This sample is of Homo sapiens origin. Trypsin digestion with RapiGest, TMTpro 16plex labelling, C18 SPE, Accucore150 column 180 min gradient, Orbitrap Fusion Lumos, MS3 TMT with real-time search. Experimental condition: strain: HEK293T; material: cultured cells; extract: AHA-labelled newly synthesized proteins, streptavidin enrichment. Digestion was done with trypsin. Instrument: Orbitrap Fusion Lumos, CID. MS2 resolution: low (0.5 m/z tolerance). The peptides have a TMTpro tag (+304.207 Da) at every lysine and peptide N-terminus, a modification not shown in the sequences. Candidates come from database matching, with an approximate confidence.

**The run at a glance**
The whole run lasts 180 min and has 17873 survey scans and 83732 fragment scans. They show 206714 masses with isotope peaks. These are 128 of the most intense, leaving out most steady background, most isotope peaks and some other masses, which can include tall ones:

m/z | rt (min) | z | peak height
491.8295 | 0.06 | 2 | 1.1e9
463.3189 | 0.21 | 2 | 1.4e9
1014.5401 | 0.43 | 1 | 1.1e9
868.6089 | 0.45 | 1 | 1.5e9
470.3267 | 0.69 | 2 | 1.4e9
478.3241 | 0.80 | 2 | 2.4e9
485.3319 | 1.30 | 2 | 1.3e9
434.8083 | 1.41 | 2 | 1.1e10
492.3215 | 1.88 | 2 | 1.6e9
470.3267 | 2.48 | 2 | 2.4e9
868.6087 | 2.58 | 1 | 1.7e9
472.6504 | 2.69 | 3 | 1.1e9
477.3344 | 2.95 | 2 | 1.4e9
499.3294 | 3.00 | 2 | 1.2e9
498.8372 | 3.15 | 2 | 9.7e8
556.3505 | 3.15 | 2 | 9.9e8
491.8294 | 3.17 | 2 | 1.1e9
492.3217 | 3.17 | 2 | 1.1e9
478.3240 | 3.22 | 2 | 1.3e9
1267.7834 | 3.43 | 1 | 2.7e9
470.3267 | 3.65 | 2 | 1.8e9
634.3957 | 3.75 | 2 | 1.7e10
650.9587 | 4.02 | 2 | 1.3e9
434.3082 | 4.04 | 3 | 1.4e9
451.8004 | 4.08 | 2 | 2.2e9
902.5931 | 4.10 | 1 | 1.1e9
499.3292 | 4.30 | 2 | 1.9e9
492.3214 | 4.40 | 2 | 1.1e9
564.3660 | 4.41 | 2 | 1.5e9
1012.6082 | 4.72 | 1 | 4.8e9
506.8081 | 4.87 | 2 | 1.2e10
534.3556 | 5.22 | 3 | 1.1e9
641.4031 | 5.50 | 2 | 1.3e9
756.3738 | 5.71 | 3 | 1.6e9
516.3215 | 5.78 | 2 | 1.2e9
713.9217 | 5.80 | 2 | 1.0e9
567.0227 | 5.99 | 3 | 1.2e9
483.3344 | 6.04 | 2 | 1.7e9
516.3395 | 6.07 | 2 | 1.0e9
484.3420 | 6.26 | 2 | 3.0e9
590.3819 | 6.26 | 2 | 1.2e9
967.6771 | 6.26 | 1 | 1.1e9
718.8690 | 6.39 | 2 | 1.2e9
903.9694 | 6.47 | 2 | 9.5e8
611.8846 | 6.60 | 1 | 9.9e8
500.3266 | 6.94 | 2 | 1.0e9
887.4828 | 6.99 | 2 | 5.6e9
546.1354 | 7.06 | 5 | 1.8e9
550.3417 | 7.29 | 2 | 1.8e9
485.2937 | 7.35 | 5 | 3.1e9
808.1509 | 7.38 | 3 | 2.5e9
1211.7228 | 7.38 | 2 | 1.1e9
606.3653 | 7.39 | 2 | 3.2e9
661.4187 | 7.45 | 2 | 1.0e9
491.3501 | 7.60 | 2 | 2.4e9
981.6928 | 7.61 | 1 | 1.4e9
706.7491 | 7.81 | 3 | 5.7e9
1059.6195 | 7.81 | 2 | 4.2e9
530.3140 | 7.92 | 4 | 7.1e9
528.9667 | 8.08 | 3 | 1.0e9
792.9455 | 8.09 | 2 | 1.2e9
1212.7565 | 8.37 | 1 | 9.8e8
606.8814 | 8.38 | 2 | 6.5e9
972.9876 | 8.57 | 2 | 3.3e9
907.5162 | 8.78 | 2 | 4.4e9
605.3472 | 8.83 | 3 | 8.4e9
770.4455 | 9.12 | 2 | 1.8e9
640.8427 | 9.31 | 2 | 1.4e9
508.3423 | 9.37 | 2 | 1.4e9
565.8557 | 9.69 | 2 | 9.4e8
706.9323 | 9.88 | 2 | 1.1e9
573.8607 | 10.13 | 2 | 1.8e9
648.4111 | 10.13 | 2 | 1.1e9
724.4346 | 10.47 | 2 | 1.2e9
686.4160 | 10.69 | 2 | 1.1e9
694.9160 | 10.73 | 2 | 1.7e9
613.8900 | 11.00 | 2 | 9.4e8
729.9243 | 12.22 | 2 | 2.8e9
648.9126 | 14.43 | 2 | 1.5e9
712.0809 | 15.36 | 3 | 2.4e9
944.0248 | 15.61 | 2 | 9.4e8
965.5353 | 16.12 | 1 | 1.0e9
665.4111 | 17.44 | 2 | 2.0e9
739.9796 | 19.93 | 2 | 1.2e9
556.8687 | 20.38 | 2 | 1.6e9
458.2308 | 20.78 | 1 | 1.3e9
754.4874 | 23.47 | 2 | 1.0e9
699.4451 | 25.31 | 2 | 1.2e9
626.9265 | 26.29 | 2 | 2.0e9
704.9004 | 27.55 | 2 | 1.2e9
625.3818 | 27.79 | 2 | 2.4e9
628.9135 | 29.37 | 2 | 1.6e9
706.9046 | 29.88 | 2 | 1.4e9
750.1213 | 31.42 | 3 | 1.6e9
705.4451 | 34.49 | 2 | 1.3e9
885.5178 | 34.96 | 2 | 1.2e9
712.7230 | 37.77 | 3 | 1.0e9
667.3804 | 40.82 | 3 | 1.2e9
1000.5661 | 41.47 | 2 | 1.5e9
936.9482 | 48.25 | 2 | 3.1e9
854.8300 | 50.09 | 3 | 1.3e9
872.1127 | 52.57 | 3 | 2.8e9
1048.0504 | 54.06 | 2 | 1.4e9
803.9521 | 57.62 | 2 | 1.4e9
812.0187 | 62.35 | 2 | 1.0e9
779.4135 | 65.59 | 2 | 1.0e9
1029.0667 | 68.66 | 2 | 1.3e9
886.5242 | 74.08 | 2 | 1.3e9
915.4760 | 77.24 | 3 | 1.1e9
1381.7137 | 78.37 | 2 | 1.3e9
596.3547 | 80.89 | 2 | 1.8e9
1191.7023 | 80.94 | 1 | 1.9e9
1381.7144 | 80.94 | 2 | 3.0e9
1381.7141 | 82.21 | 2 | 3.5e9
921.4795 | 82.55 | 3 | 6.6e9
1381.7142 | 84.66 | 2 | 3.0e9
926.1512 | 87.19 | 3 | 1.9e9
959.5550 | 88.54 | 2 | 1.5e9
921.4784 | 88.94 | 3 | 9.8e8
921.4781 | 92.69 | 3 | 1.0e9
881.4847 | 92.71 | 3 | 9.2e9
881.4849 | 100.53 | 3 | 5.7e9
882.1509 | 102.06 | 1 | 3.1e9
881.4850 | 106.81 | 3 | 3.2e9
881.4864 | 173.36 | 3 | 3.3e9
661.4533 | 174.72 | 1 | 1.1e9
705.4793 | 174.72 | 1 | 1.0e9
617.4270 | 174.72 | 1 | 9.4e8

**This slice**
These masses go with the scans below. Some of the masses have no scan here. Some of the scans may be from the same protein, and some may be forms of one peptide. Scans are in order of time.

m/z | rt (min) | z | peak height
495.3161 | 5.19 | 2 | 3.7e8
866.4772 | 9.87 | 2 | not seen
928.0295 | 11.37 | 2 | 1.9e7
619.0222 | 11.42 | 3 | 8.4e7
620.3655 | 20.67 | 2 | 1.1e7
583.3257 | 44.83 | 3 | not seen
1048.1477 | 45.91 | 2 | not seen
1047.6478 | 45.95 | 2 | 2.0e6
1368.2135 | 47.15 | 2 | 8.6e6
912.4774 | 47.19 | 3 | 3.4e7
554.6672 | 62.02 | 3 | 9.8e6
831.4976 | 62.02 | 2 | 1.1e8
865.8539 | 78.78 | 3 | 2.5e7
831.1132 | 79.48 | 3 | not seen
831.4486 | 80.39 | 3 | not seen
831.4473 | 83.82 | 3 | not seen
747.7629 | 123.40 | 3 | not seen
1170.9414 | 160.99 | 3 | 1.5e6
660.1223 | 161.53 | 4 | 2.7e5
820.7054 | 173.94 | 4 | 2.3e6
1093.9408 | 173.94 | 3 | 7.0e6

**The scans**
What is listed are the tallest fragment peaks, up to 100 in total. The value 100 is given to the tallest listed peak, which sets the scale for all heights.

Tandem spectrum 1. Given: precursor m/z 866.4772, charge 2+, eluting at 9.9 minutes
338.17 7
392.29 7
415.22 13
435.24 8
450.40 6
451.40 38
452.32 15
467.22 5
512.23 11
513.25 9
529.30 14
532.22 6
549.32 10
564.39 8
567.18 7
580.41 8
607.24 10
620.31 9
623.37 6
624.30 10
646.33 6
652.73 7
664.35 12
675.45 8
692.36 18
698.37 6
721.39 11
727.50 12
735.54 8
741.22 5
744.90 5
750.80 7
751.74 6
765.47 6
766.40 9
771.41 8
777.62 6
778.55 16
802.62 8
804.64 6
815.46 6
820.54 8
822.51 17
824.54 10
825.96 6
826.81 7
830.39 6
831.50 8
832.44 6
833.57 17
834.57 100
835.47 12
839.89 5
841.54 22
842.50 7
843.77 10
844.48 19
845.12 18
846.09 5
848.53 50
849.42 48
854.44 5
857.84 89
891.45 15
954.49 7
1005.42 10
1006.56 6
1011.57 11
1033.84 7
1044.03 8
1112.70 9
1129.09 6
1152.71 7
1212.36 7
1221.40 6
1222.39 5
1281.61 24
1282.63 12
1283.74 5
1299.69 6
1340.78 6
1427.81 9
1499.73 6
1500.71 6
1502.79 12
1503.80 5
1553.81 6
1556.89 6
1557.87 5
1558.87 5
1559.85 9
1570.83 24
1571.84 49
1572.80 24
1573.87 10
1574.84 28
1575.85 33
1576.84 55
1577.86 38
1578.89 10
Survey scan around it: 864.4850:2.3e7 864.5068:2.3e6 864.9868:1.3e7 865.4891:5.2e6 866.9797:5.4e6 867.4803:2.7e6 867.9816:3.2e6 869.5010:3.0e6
Identified fragments: y1 +K = 451.40, y2 +E = 580.41, y3 +F = 727.50, y4 +N = 841.54, y5 +I = 954.49, y6 +G = 1011.57, y7 +T = 1112.70, y10 +GGN = 1340.78, b1 +S = 392.29, b4 +GGN = 620.31, b5 +T = 721.39, b6 +G = 778.55, b7 +I = 891.45, b8 +N = 1005.42, b9 +F = 1152.71, b10 +E = 1281.61, y4-NH3 = 824.54, parent-H2O++ = 857.84, y1 isotope = 452.32, y4 isotope = 842.50, b8 isotope = 1006.56, b10 isotope = 1282.63
First choice: SGGNTGINFEK
Confidence: firm, 99%

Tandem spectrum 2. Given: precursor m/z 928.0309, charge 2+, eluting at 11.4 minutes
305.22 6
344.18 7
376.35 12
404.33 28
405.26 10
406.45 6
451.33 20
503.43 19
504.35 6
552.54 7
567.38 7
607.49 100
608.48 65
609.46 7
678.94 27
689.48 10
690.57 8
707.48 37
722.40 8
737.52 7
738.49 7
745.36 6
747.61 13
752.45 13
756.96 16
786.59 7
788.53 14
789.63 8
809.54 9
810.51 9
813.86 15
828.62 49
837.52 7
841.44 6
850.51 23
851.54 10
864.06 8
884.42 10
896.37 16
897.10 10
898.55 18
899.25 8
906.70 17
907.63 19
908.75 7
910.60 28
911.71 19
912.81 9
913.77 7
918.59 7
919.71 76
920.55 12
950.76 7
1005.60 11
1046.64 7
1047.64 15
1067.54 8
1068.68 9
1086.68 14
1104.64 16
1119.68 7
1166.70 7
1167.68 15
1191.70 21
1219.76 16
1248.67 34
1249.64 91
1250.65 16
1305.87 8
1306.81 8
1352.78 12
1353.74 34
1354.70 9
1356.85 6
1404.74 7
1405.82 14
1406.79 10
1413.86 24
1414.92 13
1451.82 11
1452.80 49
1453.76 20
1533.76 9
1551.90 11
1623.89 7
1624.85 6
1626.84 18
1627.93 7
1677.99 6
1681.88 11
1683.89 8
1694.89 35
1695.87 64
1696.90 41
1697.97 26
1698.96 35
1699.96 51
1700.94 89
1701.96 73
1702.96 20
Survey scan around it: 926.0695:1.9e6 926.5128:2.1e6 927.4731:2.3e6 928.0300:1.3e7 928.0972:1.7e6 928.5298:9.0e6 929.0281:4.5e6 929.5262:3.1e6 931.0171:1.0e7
Identified fragments: y2 +KR = 607.49, y3 +D = 722.40, y4 +S = 809.54, y6 +EE = 1067.54, y7 +V = 1166.70, y8 +W = 1352.78, y9 +V = 1451.82, b1 +V = 404.33, b2 +V = 503.43, b3 +W = 689.48, b4 +V = 788.53, b6 +EE = 1046.64, b8 +SD = 1248.67, a1 = 376.35, b1 isotope = 405.26, b2 isotope = 504.35, b4 isotope = 789.63
First choice: VVWVEESDKR
Confidence: firm, 99%

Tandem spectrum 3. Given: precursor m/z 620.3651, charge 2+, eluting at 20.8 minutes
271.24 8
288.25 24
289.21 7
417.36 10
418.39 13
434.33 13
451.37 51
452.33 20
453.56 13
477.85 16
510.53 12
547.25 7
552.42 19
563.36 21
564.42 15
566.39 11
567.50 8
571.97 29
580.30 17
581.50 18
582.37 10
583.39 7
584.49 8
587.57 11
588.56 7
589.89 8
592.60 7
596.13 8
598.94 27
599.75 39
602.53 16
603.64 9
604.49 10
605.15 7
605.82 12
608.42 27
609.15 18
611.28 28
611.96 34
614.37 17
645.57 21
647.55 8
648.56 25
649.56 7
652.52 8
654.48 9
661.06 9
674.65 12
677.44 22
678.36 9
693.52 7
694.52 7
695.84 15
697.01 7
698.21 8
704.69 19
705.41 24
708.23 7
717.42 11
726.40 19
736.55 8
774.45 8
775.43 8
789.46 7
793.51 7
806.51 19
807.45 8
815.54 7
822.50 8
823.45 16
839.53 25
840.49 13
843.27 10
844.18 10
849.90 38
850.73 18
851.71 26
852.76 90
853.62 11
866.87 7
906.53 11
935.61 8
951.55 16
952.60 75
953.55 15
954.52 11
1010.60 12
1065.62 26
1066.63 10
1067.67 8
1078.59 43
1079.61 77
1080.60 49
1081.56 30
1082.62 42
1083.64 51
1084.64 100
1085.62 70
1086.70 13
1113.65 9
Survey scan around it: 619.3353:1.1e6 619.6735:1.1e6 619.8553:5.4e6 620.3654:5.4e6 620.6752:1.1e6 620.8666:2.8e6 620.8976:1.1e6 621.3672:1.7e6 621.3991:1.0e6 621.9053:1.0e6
Identified fragments: y2 +LR = 288.25, y5 +YLL = 677.44, y6 +E = 806.51, b1 +E = 434.33, b2 +E = 563.36, b3 +Y = 726.40, b4 +L = 839.53, b5 +L = 952.60, b6 +L = 1065.62, y2-NH3 = 271.24, y6-NH3 = 789.46, b4-NH3 = 822.50, y5 isotope = 678.36, y6 isotope = 807.45, b4 isotope = 840.49, b5 isotope = 953.55, b6 isotope = 1066.63
First choice: EEYLLLR
Confidence: fair, 75%

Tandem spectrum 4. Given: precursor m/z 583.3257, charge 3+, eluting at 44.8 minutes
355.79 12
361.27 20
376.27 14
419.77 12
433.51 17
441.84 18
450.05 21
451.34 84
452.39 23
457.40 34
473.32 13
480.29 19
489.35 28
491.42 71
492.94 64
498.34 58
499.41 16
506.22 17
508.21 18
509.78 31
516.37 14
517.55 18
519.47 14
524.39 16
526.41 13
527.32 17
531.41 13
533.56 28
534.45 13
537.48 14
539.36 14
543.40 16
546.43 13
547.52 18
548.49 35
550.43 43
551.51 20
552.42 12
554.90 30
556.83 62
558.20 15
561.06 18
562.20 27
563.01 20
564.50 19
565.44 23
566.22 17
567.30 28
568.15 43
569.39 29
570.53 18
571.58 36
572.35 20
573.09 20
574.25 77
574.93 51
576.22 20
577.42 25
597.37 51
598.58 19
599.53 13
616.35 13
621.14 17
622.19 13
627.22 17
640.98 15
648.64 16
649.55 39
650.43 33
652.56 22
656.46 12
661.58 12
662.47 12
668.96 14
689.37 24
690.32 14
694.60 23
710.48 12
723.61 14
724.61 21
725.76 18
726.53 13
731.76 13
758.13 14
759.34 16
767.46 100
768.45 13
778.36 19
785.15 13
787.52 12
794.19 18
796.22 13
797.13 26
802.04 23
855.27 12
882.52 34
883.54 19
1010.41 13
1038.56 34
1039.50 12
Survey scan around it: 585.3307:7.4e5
Identified fragments: y3 +SVR = 361.27, y4 +H = 498.34, y5 +V = 597.37, y6 +I = 710.48, y6++ = 355.79, y8 +GD = 882.52, y8++ = 441.84, y9++ +V = 491.42, b1 +A = 376.27, b2 +L = 489.35, b4 +YD = 767.46, b7 +VGD = 1038.56, b10++ +IVH = 694.60, b12++ +SV = 787.52, y4-H2O = 480.29, y4 isotope = 499.41, b4 isotope = 768.45, y8 isotope = 883.54, b7 isotope = 1039.50
First choice: ALYDVGDIVHSVR
Confidence: firm, 99%

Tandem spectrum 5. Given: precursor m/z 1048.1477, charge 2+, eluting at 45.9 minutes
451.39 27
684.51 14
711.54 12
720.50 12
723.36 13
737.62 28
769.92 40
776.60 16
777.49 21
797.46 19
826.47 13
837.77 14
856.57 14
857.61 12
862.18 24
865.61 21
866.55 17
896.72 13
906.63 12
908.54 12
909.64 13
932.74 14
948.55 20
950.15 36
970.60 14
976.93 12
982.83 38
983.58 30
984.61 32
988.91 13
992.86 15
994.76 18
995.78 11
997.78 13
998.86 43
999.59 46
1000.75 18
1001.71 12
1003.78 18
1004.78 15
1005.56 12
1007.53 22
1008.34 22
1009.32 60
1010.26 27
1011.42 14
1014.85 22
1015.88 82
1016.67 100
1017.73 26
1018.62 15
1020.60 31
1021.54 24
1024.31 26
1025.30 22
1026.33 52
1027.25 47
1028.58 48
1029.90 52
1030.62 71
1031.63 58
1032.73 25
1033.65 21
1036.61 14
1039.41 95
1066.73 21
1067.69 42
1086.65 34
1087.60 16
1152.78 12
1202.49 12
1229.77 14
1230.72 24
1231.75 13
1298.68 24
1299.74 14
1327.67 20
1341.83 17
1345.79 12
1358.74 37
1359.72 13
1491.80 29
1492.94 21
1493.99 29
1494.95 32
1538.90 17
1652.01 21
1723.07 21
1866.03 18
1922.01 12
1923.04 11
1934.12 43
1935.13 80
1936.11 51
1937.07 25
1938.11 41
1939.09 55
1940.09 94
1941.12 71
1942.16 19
Identified fragments: no ion series assigned
First choice: no reliable match

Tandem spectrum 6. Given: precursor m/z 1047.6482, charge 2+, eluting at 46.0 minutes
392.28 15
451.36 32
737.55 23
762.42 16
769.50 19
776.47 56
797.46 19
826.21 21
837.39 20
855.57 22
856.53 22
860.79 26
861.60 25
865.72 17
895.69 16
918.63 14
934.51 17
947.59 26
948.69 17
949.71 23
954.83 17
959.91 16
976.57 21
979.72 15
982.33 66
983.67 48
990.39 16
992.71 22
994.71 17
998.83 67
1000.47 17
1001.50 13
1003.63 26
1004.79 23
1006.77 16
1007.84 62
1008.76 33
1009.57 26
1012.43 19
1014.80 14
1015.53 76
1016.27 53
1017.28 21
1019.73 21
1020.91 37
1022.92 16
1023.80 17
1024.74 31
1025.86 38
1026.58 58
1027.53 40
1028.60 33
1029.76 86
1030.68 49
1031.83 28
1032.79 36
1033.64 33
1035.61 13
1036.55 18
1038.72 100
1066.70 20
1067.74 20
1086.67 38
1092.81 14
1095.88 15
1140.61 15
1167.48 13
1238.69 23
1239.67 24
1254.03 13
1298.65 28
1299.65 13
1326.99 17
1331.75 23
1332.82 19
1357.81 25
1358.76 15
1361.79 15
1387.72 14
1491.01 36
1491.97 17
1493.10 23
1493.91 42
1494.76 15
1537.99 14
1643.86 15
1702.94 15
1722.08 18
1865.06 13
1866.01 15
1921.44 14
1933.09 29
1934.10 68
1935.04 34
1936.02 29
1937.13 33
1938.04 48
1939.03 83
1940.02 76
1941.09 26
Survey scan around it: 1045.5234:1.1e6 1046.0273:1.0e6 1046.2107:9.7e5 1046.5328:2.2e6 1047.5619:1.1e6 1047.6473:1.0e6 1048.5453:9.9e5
Identified fragments: y7 = 769.50, y8 +S = 856.53, y10 +PI = 1066.70, y12 +QY = 1357.81, b1 +K = 737.55, b2 +Q = 865.72, b5 +YPI = 1238.69, b8 +SLV = 1537.99, b9++ +L = 826.21, b10 +A = 1722.08, a2 = 837.39, a3 = 1000.47, parent-H2O++ = 1038.72, y12 isotope = 1358.76
First choice: KQYPISLVLAPTR
Confidence: good, 90%

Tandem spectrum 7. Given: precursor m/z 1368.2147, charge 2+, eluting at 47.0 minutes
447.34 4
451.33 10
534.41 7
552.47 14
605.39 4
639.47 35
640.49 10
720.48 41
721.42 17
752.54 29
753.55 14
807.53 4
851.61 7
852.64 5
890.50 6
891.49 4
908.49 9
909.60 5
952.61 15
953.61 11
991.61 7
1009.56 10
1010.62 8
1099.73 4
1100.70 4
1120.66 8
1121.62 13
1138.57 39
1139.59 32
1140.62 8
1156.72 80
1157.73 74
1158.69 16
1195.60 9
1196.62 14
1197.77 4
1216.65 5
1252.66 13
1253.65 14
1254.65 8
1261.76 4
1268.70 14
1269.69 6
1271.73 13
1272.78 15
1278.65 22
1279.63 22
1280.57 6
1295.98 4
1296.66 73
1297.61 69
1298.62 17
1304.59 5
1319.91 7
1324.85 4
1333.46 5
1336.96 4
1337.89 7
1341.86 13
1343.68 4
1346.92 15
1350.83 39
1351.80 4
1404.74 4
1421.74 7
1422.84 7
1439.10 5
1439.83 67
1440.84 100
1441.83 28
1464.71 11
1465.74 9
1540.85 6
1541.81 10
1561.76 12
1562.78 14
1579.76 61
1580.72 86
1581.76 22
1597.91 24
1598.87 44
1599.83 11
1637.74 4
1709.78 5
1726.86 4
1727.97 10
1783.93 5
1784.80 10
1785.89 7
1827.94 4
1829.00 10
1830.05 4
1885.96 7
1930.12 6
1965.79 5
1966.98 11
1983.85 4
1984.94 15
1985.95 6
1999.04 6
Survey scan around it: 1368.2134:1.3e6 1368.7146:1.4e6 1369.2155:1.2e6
Identified fragments: y1 +K = 451.33, y2 +T = 552.47, y3 +S = 639.47, y4 +L = 752.54, y5 +V = 851.61, y6 +T = 952.61, y7 +F = 1099.73, y8 +G = 1156.72, y9 +D = 1271.73, y11 +PA = 1439.83, y12 +T = 1540.85, y13 +G = 1597.91, y14 +E = 1726.86, y15 +T = 1827.94, b2 +AA = 447.34, b4 +SA = 605.39, b6 +DS = 807.53, b7 +T = 908.49, b8 +T = 1009.56, b9 +E = 1138.57, b10 +G = 1195.60, b11 +T = 1296.66, b13 +PA = 1464.71, b14 +D = 1579.76, b16 +GF = 1783.93, b18 +TV = 1983.85, y9-H2O = 1253.65, y10-H2O = 1324.85, y11-H2O = 1421.74, y11-NH3 = 1422.84, y17-NH3 = 1999.04, b7-H2O = 890.50, b8-H2O = 991.61, b9-H2O = 1120.66, b11-H2O = 1278.65, b14-H2O = 1561.76, a11 = 1268.70, b5 or y11++ = 720.48, y3 isotope = 640.49, y4 isotope = 753.55, b7 isotope = 909.60, y6 isotope = 953.61, b8 isotope = 1010.62, b9 isotope = 1139.59, y9-H2O isotope = 1254.65, b11 isotope = 1297.61, b13 isotope = 1465.74
First choice: AASADSTTEGTPADGFTVLSTK
Confidence: firm, 99%

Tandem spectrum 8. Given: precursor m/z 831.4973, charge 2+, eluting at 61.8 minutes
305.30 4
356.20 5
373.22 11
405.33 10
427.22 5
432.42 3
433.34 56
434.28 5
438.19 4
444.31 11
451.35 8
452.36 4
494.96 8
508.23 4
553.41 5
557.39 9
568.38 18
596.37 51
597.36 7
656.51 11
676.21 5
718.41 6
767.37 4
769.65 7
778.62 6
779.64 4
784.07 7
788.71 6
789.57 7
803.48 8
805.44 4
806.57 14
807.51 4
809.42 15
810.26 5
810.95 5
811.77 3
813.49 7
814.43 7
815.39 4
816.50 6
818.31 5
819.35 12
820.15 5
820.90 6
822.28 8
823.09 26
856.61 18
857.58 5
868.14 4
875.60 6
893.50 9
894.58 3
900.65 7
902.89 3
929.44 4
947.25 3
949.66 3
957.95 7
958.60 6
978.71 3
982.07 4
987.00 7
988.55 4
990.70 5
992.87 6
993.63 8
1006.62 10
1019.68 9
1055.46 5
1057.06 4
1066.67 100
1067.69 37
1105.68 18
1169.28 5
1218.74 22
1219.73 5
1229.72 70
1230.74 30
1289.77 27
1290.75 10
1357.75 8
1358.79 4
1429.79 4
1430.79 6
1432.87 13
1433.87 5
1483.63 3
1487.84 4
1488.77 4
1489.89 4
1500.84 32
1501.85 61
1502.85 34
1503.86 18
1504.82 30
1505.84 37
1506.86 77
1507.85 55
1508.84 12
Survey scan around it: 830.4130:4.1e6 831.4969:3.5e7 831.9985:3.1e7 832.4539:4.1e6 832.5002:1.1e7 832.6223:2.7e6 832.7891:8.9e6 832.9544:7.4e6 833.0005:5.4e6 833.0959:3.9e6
Against scan 6, this peptide measures about 432.30 Da lighter. The peaks in common include scan 6's y7, y8 and y10. Shifted by that mass: that scan's b2 to 433.34 (b1 here), b5 to 806.57 (b4 here), b8 to 1105.68 (b7 here), b10 to 1289.77 (b9 here).
Identified fragments: y3 +PTR = 373.22, y4 +A = 444.31, y5 +L = 557.39, y6 +V = 656.51, y7 +L = 769.65, y8 +S = 856.61, y10 +PI = 1066.67, y11 +Y = 1229.72, b1 +Q = 433.34, b2 +Y = 596.37, b4 +PI = 806.57, b5 +S = 893.50, b6 +L = 1006.62, b7 +V = 1105.68, b8 +L = 1218.74, b9 +A = 1289.77, b11 +PT = 1487.84, y3-NH3 = 356.20, y4-NH3 = 427.22, b4-NH3 = 789.57, b5-H2O = 875.60, b6-H2O = 988.55, a1 = 405.33, a2 = 568.38, parent-H2O++ = 822.28, b1 isotope = 434.28, b2 isotope = 597.36, b4 isotope = 807.51, y8 isotope = 857.58, b5 isotope = 894.58, y10 isotope = 1067.69, b8 isotope = 1219.73, y11 isotope = 1230.74, b9 isotope = 1290.75, b11 isotope = 1488.77
First choice: QYPISLVLAPTR
Confidence: firm, 99%

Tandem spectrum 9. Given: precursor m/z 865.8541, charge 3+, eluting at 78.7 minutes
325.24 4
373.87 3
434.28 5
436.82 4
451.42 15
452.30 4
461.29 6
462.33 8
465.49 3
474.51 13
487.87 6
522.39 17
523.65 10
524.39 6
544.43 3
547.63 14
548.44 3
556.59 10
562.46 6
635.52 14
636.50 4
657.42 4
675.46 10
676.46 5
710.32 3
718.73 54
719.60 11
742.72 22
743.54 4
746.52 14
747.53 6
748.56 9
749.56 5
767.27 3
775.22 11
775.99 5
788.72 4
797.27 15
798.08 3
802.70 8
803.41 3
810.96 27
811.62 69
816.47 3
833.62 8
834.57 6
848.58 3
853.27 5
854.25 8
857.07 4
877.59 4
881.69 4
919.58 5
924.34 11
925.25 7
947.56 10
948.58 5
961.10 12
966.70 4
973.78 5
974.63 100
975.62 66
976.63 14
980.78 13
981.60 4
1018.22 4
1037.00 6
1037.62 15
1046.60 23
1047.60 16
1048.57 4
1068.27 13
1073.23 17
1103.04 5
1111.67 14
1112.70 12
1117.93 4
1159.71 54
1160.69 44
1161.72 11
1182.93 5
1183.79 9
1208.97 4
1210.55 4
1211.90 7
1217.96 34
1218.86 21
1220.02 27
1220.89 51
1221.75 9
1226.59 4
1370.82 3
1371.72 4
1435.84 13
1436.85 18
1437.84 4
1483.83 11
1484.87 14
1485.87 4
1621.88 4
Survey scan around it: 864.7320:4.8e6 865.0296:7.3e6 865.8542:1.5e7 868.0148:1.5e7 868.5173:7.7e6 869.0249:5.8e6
Identified fragments: y1 +K = 451.42, y2 +A = 522.39, y3 +L = 635.52, y4 +L = 748.56, y5 +E = 877.59, y6 +P = 974.63, y6++ = 487.87, y7 +H = 1111.67, y7++ = 556.59, y10 +PN(deam)I = 1436.85, y10++ = 718.73, y16++ = 961.10, y18++ +TI = 1068.27, b2 +GV = 461.29, b3 +T = 562.46, b4 +I = 675.46, b5 +A = 746.52, b6 +S = 833.62, b8 +GG = 947.56, b9 +V = 1046.60, b10 +L = 1159.71, b12 +PN(deam) = 1371.72, b13 +I = 1484.87, b14 +H = 1621.88, b14++ = 811.62, b16++ +PE = 924.34, b18++ +LL = 1037.62, b19++ +A = 1073.23, y1-NH3 = 434.28, b4-H2O = 657.42, b14-H2O++ = 802.70, a8 = 919.58, y1 isotope = 452.30, y3 isotope = 636.50, b4 isotope = 676.46, b5 isotope = 747.53, y4 isotope = 749.56, b6 isotope = 834.57, b8 isotope = 948.58, y6 isotope = 975.62, b9 isotope = 1047.60, y7 isotope = 1112.70, b10 isotope = 1160.69, y10 isotope = 1437.84, b13 isotope = 1485.87
First choice: GVTIASGGVLPN(deam)IHPELLAK
Confidence: fair, 80%

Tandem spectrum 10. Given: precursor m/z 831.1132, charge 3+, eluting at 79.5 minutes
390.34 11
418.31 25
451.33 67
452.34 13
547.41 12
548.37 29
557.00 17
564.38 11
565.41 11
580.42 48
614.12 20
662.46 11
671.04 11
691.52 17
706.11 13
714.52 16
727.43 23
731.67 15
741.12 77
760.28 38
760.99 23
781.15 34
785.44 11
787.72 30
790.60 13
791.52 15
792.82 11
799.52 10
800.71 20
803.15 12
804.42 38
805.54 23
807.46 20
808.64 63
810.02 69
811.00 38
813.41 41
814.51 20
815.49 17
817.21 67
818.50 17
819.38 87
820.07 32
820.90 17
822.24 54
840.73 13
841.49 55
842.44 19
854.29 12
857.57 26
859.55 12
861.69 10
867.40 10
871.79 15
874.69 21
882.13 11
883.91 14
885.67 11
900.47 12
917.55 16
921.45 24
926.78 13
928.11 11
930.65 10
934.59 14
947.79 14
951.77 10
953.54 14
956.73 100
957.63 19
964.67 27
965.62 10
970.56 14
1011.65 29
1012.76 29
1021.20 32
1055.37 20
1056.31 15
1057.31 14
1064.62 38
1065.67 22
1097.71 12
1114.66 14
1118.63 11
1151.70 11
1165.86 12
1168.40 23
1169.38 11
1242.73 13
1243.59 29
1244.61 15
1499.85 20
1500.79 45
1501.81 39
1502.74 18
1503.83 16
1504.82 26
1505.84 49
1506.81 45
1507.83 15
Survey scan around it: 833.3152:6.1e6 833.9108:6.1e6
Relative to scan 1, this peptide measures about 759.38 Da heavier. Recurring here: scan 1's y1, y2, y3, y4 and y6. Moved by the same mass: that scan's b1 to 1151.70 (b7 here).
Identified fragments: y1 +K = 451.33, y2 +E = 580.42, y3 +F = 727.43, y4 +N = 841.49, y6 +GI = 1011.65, y7++ +T = 557.00, y8++ +N = 614.12, y10++ +GG = 671.04, y11++ +S = 714.52, b1 +L = 418.31, b2 +E = 547.41, b4 +QE = 804.42, b5 +L = 917.55, b6 +F = 1064.62, b7 +S = 1151.70, b11++ = 741.12, b15++ = 956.73, b16++ +E = 1021.20, b13-H2O++ = 817.21, a1 = 390.34, y1 isotope = 452.34, b4 isotope = 805.54, y4 isotope = 842.44, b6 isotope = 1065.67
First choice: LEQELFSGGNTGINFEK
Confidence: firm, 99%

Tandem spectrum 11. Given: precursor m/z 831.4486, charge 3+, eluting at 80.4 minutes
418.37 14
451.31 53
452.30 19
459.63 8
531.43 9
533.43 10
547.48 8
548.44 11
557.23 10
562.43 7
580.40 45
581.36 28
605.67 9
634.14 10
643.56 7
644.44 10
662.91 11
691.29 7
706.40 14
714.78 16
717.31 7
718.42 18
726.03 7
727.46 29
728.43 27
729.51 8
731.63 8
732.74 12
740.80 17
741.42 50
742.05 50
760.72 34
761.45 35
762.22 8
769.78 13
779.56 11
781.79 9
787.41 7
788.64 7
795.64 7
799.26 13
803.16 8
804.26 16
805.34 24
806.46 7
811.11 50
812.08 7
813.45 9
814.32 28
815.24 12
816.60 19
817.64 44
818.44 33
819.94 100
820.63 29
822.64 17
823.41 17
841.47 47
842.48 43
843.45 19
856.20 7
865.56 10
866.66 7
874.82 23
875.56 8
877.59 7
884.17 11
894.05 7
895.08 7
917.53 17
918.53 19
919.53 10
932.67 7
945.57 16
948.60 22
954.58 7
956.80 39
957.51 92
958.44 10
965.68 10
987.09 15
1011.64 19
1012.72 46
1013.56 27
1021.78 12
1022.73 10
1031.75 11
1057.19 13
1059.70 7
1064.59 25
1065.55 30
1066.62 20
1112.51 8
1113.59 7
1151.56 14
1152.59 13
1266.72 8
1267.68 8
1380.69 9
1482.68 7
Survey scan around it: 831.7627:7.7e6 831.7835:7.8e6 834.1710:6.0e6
Against scan 10, the neutral mass is about 1.01 Da heavier. Shared peaks include that scan's b2, b11++, b15++, y1, y2, y3, y4 and y6.
Identified fragments: y1 +K = 451.31, y2 +E = 580.40, y3 +F = 727.46, y4 +N = 841.47, y5 +I = 954.58, y6 +G = 1011.64, y7 +T = 1112.51, b1 +L = 418.37, b2 +E = 547.48, b4 +Q(deam)E = 805.34, b5 +L = 918.53, b6 +F = 1065.55, b9 +SGG = 1266.72, b10 +N = 1380.69, b11++ +T = 741.42, b12++ +G = 769.78, b15++ +INF = 956.80, b16++ +E = 1021.78, y2-H2O = 562.43, b4-H2O = 787.41, b13-H2O++ = 817.64, b16-H2O++ = 1012.72, y1 isotope = 452.30, b4 isotope = 806.46, b5 isotope = 919.53, b6 isotope = 1066.62, b9 isotope = 1267.68
First choice: LEQ(deam)ELFSGGNTGINFEK
Confidence: fair, 70%
Runners-up: LEQELFSGGN(deam)TGINFEK - speculative, 15%
Too few site-determining ions to place the modification firmly.

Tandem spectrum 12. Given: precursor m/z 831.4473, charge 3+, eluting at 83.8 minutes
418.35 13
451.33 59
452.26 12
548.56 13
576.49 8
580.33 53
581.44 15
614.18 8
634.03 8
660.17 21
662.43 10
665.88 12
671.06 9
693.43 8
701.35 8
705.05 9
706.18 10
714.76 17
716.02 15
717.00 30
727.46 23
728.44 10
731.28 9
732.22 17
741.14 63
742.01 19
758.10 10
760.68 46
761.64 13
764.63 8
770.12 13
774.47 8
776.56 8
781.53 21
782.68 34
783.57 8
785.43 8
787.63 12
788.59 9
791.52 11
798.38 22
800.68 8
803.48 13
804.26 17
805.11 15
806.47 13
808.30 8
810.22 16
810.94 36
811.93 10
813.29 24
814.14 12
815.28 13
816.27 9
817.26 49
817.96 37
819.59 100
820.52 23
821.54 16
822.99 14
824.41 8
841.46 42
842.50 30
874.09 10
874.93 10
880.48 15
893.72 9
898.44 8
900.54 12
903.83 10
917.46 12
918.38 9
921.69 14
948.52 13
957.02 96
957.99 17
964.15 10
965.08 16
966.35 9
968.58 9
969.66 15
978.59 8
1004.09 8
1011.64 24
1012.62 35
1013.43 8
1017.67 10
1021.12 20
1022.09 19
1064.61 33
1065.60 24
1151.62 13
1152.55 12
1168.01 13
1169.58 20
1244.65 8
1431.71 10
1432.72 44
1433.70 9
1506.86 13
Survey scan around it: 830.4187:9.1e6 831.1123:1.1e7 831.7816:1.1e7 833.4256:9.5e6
Against scan 10, the neutral mass is about 1.00 Da heavier. Recurring here: that scan's b11++, b15++, y1, y2, y3, y4, y6 and y8++.
Identified fragments: y1 +K = 451.33, y2 +E = 580.33, y3 +F = 727.46, y4 +N = 841.46, y6 +GI = 1011.64, y8++ +N(deam)T = 614.18, b1 +L = 418.35, b5 = 917.46, b6 +F = 1064.61, b7 +S = 1151.62, b7++ = 576.49, b11++ = 741.14, b12++ +G = 770.12, b15++ +INF = 957.02, y4-NH3 = 824.41, b16-H2O++ = 1012.62, a4 = 776.56, b5-NH3 or y14-H2O++ = 900.54, y1 isotope = 452.26, y2 isotope = 581.44, y3 isotope = 728.44, b5 isotope = 918.38, b6 isotope = 1065.60
First choice: LEQELFSGGN(deam)TGINFEK
Confidence: fair, 65%
Runners-up: LEQ(deam)ELFSGGNTGINFEK - speculative, 10%; LEQELFSGGNTGINFEK selected as M+1 - speculative, 10%

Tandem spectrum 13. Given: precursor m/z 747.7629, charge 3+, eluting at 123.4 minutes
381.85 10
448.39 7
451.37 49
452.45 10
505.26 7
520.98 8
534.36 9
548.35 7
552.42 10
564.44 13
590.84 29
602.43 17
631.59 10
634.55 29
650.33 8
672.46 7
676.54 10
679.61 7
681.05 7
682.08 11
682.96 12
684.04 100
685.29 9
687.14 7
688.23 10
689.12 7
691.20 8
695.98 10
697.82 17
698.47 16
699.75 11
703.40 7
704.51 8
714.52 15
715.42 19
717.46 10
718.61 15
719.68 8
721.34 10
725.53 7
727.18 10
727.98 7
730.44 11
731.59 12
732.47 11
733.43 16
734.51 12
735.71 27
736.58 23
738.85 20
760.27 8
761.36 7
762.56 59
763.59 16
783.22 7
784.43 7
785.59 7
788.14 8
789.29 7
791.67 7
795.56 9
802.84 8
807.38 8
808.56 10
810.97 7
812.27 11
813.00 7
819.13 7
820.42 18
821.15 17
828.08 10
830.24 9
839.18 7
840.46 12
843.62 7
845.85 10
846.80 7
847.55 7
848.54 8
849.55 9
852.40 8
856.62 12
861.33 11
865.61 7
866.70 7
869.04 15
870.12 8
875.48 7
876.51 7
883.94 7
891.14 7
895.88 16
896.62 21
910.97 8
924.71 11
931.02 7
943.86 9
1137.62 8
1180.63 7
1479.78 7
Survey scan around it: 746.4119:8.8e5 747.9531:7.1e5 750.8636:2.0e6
Identified fragments: y1 +K = 451.37, y2 +T = 552.42, y4 +PL = 762.56, y4++ = 381.85, y12++ = 830.24, b8 = 1180.63, b8++ = 590.84, b9++ +W = 684.04, b10 +L = 1479.78, b12++ +PL = 845.85, b10-H2O++ = 731.59, b7++ or y2-H2O = 534.36, y1 isotope = 452.45, y4 isotope = 763.59
First choice: YDNEAIGLWLPLTK
Confidence: firm, 99%

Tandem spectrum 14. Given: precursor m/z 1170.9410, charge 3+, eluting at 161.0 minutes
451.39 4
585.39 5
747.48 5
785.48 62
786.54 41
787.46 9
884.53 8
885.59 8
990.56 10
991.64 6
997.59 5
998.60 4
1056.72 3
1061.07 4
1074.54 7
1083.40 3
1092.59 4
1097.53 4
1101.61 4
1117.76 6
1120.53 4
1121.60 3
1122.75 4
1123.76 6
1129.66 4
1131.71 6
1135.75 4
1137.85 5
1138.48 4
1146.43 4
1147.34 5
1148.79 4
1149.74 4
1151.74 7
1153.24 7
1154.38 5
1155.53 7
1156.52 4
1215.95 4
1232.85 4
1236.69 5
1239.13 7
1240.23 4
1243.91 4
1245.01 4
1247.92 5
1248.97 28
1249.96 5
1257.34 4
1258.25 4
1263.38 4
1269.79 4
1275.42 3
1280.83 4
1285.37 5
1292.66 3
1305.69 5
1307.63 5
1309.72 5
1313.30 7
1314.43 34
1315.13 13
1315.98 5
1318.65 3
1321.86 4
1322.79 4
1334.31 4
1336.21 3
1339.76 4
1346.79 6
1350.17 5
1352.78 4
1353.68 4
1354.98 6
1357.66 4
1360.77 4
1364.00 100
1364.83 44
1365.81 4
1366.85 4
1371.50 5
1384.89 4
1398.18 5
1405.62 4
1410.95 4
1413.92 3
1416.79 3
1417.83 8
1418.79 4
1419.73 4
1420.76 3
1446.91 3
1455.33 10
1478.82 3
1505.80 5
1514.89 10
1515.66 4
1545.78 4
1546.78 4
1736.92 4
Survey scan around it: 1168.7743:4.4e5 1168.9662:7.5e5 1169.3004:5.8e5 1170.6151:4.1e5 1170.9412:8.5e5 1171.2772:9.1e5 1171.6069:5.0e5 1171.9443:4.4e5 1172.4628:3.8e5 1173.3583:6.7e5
Identified fragments: y7 = 785.48, y8 +V = 884.53, y9 +L = 997.59, b4 = 747.48, b7 +GDA = 990.56, b11 = 1416.79, b20-NH3++ = 1248.97, b7 isotope = 991.64, y9 isotope = 998.60
First choice: LMVVGDAPESIQFVLDEDSYLVPELDGVR selected as M+1
Confidence: good, 85%

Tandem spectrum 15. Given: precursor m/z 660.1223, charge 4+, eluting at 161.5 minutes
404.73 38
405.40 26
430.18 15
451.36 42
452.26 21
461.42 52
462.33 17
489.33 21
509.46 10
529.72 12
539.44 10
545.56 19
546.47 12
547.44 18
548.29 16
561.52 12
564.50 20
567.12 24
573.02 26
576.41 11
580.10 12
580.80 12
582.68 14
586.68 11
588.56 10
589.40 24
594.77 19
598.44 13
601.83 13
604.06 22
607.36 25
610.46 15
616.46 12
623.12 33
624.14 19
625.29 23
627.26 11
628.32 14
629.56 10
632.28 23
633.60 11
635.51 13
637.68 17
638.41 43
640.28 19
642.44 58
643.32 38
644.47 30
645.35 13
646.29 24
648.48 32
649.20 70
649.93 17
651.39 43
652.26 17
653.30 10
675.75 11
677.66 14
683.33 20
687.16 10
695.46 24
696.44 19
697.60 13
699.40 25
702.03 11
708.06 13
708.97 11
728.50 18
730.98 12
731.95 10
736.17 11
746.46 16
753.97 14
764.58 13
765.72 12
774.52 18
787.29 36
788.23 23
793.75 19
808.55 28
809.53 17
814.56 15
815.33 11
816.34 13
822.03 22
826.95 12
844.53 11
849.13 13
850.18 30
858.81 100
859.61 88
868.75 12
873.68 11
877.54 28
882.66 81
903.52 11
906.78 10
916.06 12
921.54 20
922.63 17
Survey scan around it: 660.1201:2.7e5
Identified fragments: y6 = 642.44, y7 +G = 699.40, y8 +D = 814.56, y9++ +S = 451.36, y11++ +IY = 589.40, y16++ = 858.81, b4 = 695.46, b5 +L = 808.55, b6 +L = 921.54, b12++ = 787.29, b13++ +Y = 868.75, b5 isotope = 809.53
First choice: TAAFLLPILSQIYSDGPGEALR selected as M+1
Confidence: good, 95%

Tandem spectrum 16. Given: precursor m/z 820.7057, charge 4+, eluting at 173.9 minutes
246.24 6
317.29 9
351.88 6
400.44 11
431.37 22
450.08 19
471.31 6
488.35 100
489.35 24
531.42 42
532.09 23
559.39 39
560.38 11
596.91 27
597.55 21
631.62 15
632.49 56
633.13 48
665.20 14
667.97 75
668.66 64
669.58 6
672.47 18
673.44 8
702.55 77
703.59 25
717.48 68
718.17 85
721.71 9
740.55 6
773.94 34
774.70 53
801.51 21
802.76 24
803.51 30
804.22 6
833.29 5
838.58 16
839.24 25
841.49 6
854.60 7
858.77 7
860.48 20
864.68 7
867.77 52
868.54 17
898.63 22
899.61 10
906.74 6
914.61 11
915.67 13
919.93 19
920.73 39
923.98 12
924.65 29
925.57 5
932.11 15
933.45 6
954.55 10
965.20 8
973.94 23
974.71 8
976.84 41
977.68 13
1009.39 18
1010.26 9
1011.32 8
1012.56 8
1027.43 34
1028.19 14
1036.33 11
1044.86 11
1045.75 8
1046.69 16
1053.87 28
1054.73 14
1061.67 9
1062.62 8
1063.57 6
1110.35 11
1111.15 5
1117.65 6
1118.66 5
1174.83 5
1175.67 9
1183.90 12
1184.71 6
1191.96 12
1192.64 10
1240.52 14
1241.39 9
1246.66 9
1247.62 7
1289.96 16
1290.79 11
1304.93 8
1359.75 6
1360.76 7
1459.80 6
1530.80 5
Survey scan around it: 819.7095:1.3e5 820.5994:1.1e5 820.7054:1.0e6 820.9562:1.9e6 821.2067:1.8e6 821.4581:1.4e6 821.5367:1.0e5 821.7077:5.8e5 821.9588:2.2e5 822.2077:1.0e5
Identified fragments: y2 +AR = 246.24, y3 +A = 317.29, y4 +N = 431.37, y5 +G = 488.35, y6 +A = 559.39, y7 +L = 672.47, y8 +E = 801.51, y9 +L = 914.61, y13++ = 665.20, y14++ +L = 721.71, y16++ +EY = 867.77, y17++ +L = 923.98, y18++ +V = 973.94, y19++ +A = 1009.39, y20++ +A = 1044.86, y21++ +M = 1110.35, y22++ +Y = 1191.96, y24++ +PV = 1289.96, b4 = 631.62, b5 +A = 702.55, b7 +PV = 898.63, b8 +Y = 1061.67, b8++ = 531.42, b9 +M = 1192.64, b10++ +A = 632.49, b11++ +A = 667.97, b14++ +VLE = 838.58, b15++ +Y = 919.93, b16++ +L = 976.84, b20++ = 1183.90, b21++ +L = 1240.52, b22++ +E = 1304.93, y5-NH3 = 471.31, b18-H2O++ = 1053.87, b17++ or y10 = 1027.43, y5 isotope = 489.35, y6 isotope = 560.38, y7 isotope = 673.44, b5 isotope = 703.59, b7 isotope = 899.61
First choice: IGVGAPVYMAAVLEYLTAEILELAGNAAR
Confidence: firm, 99%

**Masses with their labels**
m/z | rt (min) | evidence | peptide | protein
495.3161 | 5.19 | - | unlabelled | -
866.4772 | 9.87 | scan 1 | SGGNTGINFEK | DDX3X (or a close relative)
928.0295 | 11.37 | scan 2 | VVWVEESDKR | DDX3X
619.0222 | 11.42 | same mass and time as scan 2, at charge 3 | VVWVEESDKR | DDX3X
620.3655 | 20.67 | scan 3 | EEYLLLR (uncertain) | -
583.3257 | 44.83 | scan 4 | ALYDVGDIVHSVR | KDM3A
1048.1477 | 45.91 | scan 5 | unlabelled | -
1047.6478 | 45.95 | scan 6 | KQYPISLVLAPTR | DDX3X (or a close relative)
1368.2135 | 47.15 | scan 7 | AASADSTTEGTPADGFTVLSTK | MACROH2A1
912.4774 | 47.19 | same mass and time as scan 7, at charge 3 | AASADSTTEGTPADGFTVLSTK | MACROH2A1
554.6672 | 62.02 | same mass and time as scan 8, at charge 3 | QYPISLVLAPTR | DDX3X (or a close relative)
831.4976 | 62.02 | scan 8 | QYPISLVLAPTR | DDX3X (or a close relative)
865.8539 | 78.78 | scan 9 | GVTIASGGVLPN(deam)IHPELLAK (uncertain) | MACROH2A1, if the peptide is right
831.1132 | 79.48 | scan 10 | LEQELFSGGNTGINFEK | DDX3X (or a close relative)
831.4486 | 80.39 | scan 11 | LEQ(deam)ELFSGGNTGINFEK (site uncertain) | DDX3X (or a close relative)
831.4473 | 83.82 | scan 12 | LEQELFSGGN(deam)TGINFEK (uncertain) | DDX3X (or a close relative), if the peptide is right
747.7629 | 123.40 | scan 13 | YDNEAIGLWLPLTK | KDM3A
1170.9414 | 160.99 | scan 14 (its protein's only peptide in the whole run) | LMVVGDAPESIQFVLDEDSYLVPELDGVR selected as M+1 | VPS16 (rests on one peptide)
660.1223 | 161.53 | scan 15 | TAAFLLPILSQIYSDGPGEALR selected as M+1 | DDX3X
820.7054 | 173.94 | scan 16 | IGVGAPVYMAAVLEYLTAEILELAGNAAR | MACROH2A1
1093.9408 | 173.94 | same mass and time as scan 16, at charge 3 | IGVGAPVYMAAVLEYLTAEILELAGNAAR | MACROH2A1

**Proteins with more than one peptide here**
- Scans 1, 2, 6, 8, 10, 11 and 15: 6 peptides of ATP-dependent RNA helicase DDX3X (DDX3X, O00571). These scans cover residues 146-162, 231-252, 264-276 and 419-428 of its 662 residues. 4 of the peptides could also come from a close relative. Scan 12 may belong here too.
- Scans 4 and 13: 2 peptides of Lysine-specific demethylase 3A (KDM3A, Q9Y4C1). These scans cover residues 595-608 and 730-742 of its 1321 residues.
- Scans 7 and 16: 2 peptides of Core histone macro-H2A.1 (MACROH2A1, O75367). These scans cover residues 41-69 and 168-189 of its 369 residues. Scan 9 may belong here too.